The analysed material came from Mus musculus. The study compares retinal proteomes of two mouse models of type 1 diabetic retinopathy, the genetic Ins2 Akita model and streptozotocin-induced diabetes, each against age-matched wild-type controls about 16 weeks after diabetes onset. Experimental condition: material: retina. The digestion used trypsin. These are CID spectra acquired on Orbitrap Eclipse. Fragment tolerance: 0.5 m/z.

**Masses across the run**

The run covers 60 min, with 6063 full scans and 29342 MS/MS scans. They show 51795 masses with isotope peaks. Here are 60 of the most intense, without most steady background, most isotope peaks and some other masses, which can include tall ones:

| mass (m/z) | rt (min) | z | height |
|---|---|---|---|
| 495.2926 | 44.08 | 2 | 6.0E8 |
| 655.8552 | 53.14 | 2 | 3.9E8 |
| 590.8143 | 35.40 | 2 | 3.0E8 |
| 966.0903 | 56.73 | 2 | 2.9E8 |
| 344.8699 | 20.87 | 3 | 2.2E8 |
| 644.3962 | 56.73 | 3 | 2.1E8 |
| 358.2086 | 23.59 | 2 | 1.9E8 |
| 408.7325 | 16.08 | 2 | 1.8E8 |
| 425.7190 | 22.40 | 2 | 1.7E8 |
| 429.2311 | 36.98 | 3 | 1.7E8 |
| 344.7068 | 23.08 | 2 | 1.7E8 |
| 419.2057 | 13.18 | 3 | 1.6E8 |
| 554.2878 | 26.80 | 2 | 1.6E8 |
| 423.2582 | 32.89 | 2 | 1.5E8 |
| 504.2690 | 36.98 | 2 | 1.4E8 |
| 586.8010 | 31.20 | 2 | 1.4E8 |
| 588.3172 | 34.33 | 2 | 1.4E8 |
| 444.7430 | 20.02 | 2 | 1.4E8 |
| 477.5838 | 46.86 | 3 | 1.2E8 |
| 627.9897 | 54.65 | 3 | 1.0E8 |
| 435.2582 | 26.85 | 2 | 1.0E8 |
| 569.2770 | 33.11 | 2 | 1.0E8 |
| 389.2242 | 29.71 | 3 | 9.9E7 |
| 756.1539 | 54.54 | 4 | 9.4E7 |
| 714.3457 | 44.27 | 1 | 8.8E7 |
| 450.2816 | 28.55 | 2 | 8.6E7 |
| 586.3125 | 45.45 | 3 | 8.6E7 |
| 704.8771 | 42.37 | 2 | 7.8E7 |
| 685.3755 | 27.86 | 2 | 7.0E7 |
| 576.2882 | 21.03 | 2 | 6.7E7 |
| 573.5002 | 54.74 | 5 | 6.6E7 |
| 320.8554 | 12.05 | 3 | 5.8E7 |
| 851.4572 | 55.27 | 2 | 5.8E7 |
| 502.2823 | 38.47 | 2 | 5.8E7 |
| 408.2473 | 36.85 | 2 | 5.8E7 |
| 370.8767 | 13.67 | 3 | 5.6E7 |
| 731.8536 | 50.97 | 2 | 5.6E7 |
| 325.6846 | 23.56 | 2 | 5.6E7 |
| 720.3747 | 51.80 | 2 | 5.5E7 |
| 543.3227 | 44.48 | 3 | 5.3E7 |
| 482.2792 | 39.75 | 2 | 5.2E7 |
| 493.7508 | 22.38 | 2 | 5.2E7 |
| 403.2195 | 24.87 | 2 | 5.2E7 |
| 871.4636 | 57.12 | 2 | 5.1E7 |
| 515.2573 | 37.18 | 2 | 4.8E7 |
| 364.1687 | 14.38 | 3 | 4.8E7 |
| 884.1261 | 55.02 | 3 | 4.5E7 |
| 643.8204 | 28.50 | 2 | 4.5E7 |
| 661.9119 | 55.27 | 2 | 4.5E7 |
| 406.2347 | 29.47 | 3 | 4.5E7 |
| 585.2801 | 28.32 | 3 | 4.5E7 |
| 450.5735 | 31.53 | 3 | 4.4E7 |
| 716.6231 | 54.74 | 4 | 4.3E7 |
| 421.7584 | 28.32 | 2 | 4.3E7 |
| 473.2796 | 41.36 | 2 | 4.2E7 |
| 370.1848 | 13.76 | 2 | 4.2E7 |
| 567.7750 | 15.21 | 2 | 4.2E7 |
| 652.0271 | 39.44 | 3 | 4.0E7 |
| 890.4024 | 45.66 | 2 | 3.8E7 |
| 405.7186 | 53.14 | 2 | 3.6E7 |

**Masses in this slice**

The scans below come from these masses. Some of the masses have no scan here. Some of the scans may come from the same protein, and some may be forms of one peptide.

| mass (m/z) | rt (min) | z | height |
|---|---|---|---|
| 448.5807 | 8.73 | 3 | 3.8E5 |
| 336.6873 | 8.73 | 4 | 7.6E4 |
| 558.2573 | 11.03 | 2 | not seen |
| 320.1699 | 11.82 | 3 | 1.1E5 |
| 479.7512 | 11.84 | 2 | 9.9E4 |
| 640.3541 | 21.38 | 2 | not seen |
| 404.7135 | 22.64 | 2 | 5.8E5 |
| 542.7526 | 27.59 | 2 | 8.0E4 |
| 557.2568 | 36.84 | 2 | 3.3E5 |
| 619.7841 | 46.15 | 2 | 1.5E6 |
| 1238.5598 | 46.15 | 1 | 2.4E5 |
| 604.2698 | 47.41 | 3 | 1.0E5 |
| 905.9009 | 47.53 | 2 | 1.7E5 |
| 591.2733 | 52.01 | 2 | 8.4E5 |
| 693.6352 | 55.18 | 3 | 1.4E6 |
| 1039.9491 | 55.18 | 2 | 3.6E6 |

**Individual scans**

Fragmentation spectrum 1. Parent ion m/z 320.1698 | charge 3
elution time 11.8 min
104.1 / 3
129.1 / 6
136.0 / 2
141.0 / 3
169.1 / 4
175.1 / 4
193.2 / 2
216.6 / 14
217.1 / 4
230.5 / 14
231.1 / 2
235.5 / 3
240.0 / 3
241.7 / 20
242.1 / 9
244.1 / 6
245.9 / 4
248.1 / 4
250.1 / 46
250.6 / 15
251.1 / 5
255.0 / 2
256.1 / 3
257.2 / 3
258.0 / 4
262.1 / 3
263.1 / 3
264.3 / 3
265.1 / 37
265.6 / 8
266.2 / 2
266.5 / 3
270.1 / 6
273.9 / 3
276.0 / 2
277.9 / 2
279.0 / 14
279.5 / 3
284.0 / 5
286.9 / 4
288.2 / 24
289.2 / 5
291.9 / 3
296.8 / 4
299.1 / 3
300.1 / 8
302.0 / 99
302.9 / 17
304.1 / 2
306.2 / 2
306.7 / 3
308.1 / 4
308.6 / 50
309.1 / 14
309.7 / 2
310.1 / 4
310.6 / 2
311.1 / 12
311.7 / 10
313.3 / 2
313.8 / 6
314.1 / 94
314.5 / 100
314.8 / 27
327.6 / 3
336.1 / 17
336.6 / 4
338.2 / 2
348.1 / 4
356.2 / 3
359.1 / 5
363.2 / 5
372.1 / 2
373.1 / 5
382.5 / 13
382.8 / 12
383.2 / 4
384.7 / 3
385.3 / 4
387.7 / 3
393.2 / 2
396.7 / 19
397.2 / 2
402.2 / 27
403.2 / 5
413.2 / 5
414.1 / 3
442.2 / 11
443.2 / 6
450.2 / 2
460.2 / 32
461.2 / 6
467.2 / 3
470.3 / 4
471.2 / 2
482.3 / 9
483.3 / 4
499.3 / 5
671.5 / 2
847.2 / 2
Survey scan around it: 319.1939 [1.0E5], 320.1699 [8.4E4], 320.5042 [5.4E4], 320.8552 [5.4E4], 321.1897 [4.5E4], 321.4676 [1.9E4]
Peptide call: KEDSPNLR
How sure: 0.99
Protein: Glutathione S-transferase omega-1 (Gsto1, O09131)
Explained peaks: 175.1 y1, 230.5 b4++, 250.1 y4++, 279.0 b5++, 288.2 y2, 314.5 precursor-H2O+++, 336.1 b6++, 373.1 b3, 402.2 y3, 403.2 y3 isotope, 442.2 b4-H2O, 460.2 b4, 461.2 b4 isotope, 482.3 y4-NH3, 499.3 y4

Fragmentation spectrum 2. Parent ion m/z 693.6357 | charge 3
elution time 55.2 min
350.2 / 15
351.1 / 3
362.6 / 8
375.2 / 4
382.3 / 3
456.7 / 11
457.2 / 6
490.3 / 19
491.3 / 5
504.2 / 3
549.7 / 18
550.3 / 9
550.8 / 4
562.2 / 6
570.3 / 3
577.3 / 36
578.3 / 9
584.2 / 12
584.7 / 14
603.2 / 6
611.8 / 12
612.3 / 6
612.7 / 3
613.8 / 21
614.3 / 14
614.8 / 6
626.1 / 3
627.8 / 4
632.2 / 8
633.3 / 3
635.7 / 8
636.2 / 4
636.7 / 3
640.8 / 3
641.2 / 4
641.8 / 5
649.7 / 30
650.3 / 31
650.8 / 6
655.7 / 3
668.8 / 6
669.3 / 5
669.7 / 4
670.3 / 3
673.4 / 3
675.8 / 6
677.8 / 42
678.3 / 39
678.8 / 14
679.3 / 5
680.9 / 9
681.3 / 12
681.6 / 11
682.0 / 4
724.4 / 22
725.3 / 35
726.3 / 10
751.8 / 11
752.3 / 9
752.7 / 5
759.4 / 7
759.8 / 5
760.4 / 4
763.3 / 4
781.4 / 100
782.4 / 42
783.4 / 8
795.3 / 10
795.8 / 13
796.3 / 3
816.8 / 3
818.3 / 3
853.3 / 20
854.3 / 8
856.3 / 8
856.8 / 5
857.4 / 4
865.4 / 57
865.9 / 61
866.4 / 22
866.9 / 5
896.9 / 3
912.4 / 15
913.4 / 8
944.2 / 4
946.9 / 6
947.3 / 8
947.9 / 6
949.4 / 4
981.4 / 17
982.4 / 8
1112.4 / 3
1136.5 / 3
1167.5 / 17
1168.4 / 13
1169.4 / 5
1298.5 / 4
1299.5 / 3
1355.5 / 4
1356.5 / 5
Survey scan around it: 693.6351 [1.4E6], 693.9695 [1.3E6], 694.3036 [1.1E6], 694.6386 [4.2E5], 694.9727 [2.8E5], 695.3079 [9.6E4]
Peptide call: GEYPDYQQWMGFSDSIR
How sure: 0.99
Protein: Gamma-crystallin B (Crygb, P04344) (or a close relative)
Explained peaks: 350.2 b3, 351.1 b3 isotope, 375.2 y3, 456.7 y8++, 490.3 y4, 549.7 y9++, 562.2 b5, 577.3 y5, 578.3 y5 isotope, 584.7 b9++, 613.8 y10++, 650.3 b10++, 677.8 y11++, 724.4 y6, 725.3 b6, 726.3 b6 isotope, 751.8 b12++, 759.4 y12++, 781.4 y7, 782.4 y7 isotope, 795.8 b13++, 816.8 y13++, 853.3 b7, 854.3 b7 isotope, 865.9 y14++, 912.4 y8, 913.4 y8 isotope, 947.3 y15++, 981.4 b8, 982.4 b8 isotope, 1167.5 b9, 1168.4 b9 isotope, 1298.5 b10, 1299.5 b10 isotope, 1355.5 b11, 1356.5 b11 isotope

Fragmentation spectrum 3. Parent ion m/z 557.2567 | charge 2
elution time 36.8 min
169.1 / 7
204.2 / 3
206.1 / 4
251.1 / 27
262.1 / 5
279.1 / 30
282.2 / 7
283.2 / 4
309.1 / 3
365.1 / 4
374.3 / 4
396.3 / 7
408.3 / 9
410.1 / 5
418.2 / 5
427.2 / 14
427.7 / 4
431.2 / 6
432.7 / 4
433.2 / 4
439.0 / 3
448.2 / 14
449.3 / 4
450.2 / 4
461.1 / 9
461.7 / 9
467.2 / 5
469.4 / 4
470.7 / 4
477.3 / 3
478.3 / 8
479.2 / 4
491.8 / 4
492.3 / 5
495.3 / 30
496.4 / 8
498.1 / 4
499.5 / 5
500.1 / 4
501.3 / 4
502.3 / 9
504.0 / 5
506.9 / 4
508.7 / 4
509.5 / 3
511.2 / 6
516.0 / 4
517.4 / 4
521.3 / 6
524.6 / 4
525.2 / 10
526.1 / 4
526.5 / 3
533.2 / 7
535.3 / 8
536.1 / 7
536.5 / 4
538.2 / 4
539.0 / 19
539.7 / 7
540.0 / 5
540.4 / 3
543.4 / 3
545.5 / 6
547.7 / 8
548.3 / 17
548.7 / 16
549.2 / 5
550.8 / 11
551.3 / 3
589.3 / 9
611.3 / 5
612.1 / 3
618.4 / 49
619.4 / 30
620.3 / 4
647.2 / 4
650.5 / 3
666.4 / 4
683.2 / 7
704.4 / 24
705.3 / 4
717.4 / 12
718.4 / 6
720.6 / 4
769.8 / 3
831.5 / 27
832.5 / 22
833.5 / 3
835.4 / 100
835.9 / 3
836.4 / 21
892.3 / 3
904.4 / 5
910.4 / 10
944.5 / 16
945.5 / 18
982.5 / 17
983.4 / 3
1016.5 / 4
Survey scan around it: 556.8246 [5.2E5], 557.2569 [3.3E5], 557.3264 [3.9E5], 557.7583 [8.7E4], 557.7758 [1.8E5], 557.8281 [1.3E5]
Peptide call: MFMDSAGGLGK
How sure: 0.99
Protein: Erlin-2 (Erlin2, Q8BFZ9)
Explained peaks: 204.2 y2, 251.1 a2, 279.1 b2, 374.3 y4, 410.1 b3, 431.2 y5, 502.3 y6, 525.2 b4, 526.1 b4 isotope, 548.3 precursor-H2O++, 589.3 y7, 683.2 b6, 704.4 y8, 705.3 y8 isotope, 835.4 y9, 892.3 b9-H2O, 910.4 b9, 982.5 y10, 983.4 y10 isotope

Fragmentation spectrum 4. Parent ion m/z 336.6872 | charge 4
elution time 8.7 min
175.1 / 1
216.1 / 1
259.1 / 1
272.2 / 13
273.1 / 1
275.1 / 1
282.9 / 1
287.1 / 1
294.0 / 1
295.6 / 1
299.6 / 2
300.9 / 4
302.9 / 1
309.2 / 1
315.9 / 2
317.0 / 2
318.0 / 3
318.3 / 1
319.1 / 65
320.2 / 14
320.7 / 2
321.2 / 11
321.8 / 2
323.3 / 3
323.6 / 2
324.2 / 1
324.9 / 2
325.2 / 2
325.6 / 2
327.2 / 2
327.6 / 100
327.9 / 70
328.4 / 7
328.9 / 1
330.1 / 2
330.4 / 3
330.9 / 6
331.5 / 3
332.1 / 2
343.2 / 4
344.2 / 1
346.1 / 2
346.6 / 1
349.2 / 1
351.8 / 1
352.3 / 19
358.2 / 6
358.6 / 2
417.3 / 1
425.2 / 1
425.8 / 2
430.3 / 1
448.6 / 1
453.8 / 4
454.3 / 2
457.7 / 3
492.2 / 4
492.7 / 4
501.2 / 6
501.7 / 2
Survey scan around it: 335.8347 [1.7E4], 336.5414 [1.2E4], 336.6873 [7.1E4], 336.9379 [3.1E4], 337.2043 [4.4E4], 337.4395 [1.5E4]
Peptide call: KPTSTKPSSSAPR
How sure: 0.90
Protein: Microtubule-associated protein 4 (Map4, P27546)
Explained peaks: 272.2 y2, 327.2 b3, 343.2 y3

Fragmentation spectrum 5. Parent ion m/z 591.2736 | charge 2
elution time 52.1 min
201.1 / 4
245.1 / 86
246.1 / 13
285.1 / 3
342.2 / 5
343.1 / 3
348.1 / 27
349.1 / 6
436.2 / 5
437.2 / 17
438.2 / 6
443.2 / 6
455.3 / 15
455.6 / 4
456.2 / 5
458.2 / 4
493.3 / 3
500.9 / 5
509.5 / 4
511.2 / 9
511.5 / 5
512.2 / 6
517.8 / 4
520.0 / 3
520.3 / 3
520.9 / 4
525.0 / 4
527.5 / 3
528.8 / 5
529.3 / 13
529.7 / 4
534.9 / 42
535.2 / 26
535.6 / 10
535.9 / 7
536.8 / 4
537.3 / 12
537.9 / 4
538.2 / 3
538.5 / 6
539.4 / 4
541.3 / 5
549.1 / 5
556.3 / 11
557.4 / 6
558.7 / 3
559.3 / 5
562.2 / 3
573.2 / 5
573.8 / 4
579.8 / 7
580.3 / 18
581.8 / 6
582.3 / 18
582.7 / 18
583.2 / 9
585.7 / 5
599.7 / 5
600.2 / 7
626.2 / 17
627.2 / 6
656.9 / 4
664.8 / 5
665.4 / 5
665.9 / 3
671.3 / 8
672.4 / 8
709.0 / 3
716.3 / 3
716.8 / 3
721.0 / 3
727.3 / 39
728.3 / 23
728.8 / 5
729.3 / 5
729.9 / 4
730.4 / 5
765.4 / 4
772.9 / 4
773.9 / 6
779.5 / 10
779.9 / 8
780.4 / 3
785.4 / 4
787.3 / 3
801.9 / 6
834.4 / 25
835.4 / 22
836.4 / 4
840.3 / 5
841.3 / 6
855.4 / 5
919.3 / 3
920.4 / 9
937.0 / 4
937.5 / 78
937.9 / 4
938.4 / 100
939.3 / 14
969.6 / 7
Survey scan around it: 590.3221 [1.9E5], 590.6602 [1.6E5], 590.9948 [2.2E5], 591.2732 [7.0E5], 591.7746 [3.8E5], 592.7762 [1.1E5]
Peptide call: EVLITDYCPE
How sure: 0.99
Protein: Odorant-binding protein 1a (Obp1a, Q9D3H2)
Explained peaks: 201.1 a2, 245.1 y2, 342.2 b3, 348.1 y3, 437.2 b4-H2O, 438.2 b4-H2O isotope, 455.3 b4, 511.2 y4, 556.3 b5, 582.3 precursor-H2O++, 626.2 y5, 627.2 y5 isotope, 671.3 b6, 727.3 y6, 728.3 y6 isotope, 834.4 b7, 840.3 y7, 937.5 b8

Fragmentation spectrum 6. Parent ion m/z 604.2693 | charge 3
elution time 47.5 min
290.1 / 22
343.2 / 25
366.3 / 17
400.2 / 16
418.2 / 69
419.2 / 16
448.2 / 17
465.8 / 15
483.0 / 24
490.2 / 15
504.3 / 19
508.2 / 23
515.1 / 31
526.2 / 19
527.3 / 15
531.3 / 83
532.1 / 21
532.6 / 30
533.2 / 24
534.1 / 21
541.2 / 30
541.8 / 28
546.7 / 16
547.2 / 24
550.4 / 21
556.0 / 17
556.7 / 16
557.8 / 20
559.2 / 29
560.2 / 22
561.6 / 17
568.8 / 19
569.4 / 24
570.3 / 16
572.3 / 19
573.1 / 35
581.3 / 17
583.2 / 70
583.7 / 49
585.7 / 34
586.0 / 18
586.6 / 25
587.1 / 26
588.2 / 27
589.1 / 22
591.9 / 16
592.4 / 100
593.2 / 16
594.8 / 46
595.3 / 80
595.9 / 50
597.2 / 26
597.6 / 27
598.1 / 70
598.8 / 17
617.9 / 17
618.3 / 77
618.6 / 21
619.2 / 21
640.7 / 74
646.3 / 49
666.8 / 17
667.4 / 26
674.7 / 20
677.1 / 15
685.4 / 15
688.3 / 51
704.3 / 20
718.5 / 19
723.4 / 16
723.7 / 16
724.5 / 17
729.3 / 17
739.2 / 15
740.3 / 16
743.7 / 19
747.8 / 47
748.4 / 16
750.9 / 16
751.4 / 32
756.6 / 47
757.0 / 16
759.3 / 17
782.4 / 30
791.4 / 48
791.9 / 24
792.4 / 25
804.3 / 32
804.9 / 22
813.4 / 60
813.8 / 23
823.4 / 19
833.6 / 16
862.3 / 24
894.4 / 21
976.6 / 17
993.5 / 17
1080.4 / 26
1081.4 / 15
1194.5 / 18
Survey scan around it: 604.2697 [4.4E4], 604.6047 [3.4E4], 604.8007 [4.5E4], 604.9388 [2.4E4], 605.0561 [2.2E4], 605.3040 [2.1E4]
Peptide call: GQMSEITDDCLSLQDR
How sure: 0.99
Protein: Gamma-crystallin B (Crygb, P04344)
Explained peaks: 290.1 y2, 400.2 y3-H2O, 418.2 y3, 419.2 y3 isotope, 531.3 y4, 532.1 y4 isotope, 532.6 y9++, 533.2 b5, 541.2 b10++, 583.2 y10++, 597.2 b11++, 618.3 y5, 640.7 b12++, 646.3 b6, 688.3 b13-H2O++, 704.3 y12++, 729.3 b7-H2O, 747.8 y13++, 813.4 y14++, 862.3 b8, 1080.4 b10, 1081.4 b10 isotope

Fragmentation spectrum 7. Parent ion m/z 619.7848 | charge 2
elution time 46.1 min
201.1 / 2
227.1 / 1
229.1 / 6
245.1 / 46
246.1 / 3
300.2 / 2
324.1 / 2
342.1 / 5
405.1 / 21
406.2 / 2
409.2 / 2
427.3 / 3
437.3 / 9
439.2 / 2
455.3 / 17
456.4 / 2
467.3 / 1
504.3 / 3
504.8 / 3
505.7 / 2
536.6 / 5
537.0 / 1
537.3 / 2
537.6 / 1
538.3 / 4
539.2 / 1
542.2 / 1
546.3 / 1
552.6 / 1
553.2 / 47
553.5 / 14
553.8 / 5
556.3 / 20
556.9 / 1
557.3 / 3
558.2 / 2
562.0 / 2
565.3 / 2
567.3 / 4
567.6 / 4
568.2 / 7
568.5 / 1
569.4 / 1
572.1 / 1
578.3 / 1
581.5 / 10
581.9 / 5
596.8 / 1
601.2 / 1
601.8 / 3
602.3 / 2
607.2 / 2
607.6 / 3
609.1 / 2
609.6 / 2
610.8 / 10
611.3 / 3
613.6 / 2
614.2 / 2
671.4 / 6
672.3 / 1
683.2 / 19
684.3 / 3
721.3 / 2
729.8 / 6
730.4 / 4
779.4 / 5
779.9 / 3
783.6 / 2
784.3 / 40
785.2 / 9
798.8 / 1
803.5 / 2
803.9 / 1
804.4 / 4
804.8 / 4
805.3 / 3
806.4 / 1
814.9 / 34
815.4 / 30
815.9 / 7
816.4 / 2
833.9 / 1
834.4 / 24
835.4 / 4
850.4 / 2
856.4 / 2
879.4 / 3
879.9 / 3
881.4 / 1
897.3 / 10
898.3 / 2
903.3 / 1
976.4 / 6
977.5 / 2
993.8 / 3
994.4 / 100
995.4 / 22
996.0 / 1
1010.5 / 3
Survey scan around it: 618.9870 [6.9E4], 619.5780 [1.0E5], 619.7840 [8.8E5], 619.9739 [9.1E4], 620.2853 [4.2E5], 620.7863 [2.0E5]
Against scan 5, this peptide measures about 57.02 Da heavier. Shared peaks include that scan's b3, b4, b5, b6, b7 and y2. Moved by the same mass: that scan's b8 to 994.4, y3 to 405.1, y4 to 568.2, y5 to 683.2, y6 to 784.3.
Peptide call: EVLITDYC[+57.0215]PE
How sure: 0.99
Protein: Odorant-binding protein 1a (Obp1a, Q9D3H2)
Explained peaks: 229.1 b2, 245.1 y2, 342.1 b3, 405.1 y3, 406.2 y3 isotope, 427.3 a4, 437.3 b4-H2O, 455.3 b4, 456.4 b4 isotope, 538.3 b5-H2O, 539.2 b5-H2O isotope, 556.3 b5, 568.2 y4, 610.8 precursor-H2O++, 671.4 b6, 672.3 b6 isotope, 683.2 y5, 684.3 y5 isotope, 784.3 y6, 785.2 y6 isotope, 834.4 b7, 835.4 b7 isotope, 879.4 y7-H2O, 897.3 y7, 898.3 y7 isotope, 976.4 b8-H2O, 977.5 b8-H2O isotope, 994.4 b8, 995.4 b8 isotope, 1010.5 y8

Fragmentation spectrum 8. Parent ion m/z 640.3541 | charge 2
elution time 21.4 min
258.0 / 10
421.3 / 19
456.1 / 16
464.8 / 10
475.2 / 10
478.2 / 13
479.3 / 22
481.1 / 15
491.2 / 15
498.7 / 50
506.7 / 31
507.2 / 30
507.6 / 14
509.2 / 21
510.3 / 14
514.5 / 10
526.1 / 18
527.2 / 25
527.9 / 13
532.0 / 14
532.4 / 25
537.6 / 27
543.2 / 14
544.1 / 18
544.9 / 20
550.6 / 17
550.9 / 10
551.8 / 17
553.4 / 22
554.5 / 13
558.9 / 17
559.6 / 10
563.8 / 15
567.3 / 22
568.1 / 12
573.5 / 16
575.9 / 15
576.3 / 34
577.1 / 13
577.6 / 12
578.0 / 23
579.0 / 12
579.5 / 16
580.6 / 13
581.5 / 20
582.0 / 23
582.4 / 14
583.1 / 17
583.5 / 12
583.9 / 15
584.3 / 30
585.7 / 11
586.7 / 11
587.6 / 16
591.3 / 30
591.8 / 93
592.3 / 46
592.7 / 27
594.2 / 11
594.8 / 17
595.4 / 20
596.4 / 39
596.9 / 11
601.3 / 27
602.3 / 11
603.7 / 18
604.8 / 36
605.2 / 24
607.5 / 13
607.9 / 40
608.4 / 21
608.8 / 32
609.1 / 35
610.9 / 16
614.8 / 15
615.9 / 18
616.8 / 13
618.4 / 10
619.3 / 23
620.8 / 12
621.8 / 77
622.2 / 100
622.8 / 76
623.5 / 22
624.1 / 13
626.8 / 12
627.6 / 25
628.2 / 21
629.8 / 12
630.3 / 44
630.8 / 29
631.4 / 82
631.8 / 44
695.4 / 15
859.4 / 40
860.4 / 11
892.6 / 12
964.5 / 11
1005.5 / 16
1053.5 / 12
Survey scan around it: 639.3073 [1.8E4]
Peptide call: ILGHGPLTSEQK
How sure: 0.90
Protein: Odorant-binding protein 1a (Obp1a, Q9D3H2)
Explained peaks: 421.3 b4, 478.2 b5, 491.2 y4, 498.7 y9++, 592.3 y5, 631.4 precursor-H2O++, 859.4 y8, 860.4 y8 isotope, 1005.5 b10, 1053.5 y10

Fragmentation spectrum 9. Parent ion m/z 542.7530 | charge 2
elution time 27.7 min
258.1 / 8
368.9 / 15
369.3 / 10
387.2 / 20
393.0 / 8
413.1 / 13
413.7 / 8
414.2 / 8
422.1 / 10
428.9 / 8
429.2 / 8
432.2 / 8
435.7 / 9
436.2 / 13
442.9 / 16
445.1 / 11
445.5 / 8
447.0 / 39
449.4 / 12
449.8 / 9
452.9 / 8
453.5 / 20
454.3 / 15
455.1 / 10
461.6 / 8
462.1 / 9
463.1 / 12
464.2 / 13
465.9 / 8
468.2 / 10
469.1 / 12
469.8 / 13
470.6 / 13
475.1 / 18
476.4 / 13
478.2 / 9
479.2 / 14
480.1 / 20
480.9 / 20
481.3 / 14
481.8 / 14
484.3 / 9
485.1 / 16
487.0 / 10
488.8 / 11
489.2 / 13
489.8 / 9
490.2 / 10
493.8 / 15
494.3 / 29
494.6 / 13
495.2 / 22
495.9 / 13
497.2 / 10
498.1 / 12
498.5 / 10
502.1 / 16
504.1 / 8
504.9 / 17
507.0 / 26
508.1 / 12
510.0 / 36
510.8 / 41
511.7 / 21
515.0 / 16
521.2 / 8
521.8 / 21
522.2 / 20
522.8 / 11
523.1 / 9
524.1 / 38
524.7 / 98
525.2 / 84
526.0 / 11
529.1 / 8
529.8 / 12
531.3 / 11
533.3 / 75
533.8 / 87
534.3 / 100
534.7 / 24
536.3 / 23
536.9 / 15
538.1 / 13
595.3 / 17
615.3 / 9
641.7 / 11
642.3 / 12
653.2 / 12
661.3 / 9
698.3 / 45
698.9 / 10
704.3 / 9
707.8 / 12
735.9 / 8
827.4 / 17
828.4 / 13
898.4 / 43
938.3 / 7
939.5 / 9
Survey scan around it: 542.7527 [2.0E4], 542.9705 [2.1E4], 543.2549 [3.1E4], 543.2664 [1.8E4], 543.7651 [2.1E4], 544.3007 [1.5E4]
Peptide call: ADAECYTALK
How sure: 0.99
Protein: Erlin-2 (Erlin2, Q8BFZ9)
Explained peaks: 258.1 b3, 387.2 b4, 432.2 y4, 533.8 precursor-H2O++, 595.3 y5, 653.2 b6, 698.3 y6, 827.4 y7, 898.4 y8, 938.3 b9

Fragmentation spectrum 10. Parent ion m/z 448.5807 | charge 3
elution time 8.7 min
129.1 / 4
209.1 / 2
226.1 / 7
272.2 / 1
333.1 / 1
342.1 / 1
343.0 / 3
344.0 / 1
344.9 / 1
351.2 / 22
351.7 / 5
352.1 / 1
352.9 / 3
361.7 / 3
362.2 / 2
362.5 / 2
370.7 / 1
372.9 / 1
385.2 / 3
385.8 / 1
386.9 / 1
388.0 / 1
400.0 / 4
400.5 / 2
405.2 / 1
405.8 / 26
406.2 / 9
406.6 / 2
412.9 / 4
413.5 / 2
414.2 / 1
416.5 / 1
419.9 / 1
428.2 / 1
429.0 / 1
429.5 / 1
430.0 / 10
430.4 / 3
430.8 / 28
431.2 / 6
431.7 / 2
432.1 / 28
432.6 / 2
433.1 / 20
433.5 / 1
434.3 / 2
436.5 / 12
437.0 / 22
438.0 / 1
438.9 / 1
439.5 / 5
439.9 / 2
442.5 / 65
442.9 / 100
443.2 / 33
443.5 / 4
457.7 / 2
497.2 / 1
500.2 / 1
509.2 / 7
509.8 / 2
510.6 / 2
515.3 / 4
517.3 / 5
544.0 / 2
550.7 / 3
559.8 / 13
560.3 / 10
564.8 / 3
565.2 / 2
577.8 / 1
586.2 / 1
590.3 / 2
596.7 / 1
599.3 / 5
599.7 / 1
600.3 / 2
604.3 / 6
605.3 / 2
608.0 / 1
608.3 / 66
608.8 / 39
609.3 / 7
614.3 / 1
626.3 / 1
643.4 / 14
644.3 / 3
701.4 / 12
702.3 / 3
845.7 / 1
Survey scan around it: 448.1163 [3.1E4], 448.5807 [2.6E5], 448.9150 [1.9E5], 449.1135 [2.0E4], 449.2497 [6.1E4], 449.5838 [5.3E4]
Peptide call: KPTSTKPSSSAPR
How sure: 0.99
Protein: Microtubule-associated protein 4 (Map4, P27546)
Explained peaks: 209.1 b2-NH3, 226.1 b2, 351.2 y7++, 406.2 y12+++ or y8-H2O++, 430.4 y4, 442.9 precursor-H2O+++, 457.7 b9++, 509.2 y10++, 515.3 b5, 517.3 y5, 559.8 y11++, 604.3 y6, 605.3 y6 isotope, 608.3 y12++, 643.4 b6, 644.3 b6 isotope, 701.4 y7, 702.3 y7 isotope

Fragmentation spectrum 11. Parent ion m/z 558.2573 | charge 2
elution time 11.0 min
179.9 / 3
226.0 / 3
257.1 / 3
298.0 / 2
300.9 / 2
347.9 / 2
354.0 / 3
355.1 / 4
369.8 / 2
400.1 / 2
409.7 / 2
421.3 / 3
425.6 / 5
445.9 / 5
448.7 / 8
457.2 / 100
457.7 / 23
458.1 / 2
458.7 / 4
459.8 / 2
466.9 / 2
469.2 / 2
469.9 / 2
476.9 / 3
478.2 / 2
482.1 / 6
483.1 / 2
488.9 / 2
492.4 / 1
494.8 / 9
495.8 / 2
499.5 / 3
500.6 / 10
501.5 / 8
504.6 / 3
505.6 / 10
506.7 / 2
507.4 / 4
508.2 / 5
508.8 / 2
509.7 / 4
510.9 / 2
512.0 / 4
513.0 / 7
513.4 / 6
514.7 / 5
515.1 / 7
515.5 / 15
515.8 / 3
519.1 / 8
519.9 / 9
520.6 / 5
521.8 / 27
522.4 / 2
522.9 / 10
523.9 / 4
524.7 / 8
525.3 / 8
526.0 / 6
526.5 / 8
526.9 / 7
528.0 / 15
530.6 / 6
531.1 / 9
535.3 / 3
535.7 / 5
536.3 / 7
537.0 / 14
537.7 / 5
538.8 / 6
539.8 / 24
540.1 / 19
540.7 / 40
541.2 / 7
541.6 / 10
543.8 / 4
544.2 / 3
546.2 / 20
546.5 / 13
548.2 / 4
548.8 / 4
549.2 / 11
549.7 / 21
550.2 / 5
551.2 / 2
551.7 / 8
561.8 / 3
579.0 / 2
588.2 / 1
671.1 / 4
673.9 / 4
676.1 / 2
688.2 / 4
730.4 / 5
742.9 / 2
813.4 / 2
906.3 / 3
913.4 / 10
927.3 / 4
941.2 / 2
Peptide call: SDPQQDAAQR
How sure: 0.95
Protein: Calcium-binding protein 4 (Cabp4, Q8VHC5)
Explained peaks: 457.2 y8++, 549.2 precursor-H2O++, 688.2 y6, 813.4 b8, 913.4 y8

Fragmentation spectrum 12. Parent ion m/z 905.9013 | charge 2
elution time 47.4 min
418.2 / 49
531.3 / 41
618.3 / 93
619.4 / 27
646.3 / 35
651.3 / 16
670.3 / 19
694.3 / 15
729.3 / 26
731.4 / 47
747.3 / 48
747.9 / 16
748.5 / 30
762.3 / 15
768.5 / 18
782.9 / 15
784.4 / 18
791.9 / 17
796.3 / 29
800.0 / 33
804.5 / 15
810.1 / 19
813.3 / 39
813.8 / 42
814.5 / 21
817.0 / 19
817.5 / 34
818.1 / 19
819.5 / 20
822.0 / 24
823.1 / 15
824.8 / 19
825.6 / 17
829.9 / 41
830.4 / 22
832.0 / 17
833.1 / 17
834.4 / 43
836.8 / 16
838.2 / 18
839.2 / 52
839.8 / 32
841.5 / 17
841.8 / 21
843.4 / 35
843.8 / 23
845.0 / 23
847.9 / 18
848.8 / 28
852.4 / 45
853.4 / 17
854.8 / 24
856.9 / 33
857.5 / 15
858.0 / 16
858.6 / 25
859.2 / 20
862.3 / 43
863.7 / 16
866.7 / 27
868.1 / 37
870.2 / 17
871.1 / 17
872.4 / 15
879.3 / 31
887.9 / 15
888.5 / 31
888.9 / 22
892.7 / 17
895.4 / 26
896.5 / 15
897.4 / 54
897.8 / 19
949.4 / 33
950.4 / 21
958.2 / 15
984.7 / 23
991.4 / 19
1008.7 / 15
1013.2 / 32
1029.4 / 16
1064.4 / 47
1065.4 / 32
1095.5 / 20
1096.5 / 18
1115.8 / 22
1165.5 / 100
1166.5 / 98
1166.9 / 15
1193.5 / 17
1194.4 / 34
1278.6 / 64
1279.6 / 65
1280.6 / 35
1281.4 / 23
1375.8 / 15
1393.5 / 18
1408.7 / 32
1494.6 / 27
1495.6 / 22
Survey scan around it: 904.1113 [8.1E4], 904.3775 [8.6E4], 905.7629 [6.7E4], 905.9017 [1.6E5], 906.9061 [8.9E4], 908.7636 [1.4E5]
The same neutral mass as scan 6, in a different charge state and at about the same time. The peaks in common include that scan's b6, b8, y3, y4, y5, y13++ and y14++.
Peptide call: GQMSEITDDCLSLQDR
How sure: 0.99
Protein: Gamma-crystallin B (Crygb, P04344)
Explained peaks: 418.2 y3, 531.3 y4, 618.3 y5, 619.4 y5 isotope, 646.3 b6, 729.3 b7-H2O, 731.4 y6, 747.3 b7, 747.9 y13++, 813.3 y14++, 834.4 y7, 862.3 b8, 949.4 y8, 950.4 y8 isotope, 1064.4 y9, 1065.4 y9 isotope, 1165.5 y10, 1193.5 b11, 1278.6 y11, 1393.5 b13, 1494.6 y13, 1495.6 y13 isotope

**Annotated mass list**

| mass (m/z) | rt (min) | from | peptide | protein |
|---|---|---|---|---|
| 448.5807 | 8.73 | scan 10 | KPTSTKPSSSAPR | Map4 |
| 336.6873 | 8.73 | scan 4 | KPTSTKPSSSAPR | Map4 |
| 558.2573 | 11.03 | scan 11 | SDPQQDAAQR | Cabp4 |
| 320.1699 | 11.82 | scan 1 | KEDSPNLR | Gsto1 |
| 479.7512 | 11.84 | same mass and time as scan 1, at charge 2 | KEDSPNLR | Gsto1 |
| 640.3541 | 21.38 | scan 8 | ILGHGPLTSEQK | Obp1a |
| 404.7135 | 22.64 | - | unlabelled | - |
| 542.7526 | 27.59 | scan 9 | ADAECYTALK | Erlin2 |
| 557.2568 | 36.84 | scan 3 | MFMDSAGGLGK | Erlin2 |
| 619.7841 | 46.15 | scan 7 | EVLITDYC[+57.0215]PE | Obp1a |
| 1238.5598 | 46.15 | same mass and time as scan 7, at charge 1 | EVLITDYC[+57.0215]PE | Obp1a |
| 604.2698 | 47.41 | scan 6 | GQMSEITDDCLSLQDR | Crygb |
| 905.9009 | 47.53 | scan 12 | GQMSEITDDCLSLQDR | Crygb |
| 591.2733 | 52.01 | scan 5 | EVLITDYCPE | Obp1a |
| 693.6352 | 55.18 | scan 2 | GEYPDYQQWMGFSDSIR | Crygb (or a close relative) |
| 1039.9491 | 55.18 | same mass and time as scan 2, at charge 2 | GEYPDYQQWMGFSDSIR | Crygb (or a close relative) |

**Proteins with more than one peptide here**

- Scans 2, 6 and 12: 2 peptides of Gamma-crystallin B (Crygb, P04344). These scans cover residues 61-77 and 101-116 of its 175 residues. 1 of the peptides could also come from a close relative.
- Scans 3 and 9: 2 peptides of Erlin-2 (Erlin2, Q8BFZ9). These scans cover residues 258-267 and 304-314 of its 340 residues.
- Scans 5, 7 and 8: 2 peptides of Odorant-binding protein 1a (Obp1a, Q9D3H2). These scans cover residues 124-135 and 154-163 of its 163 residues.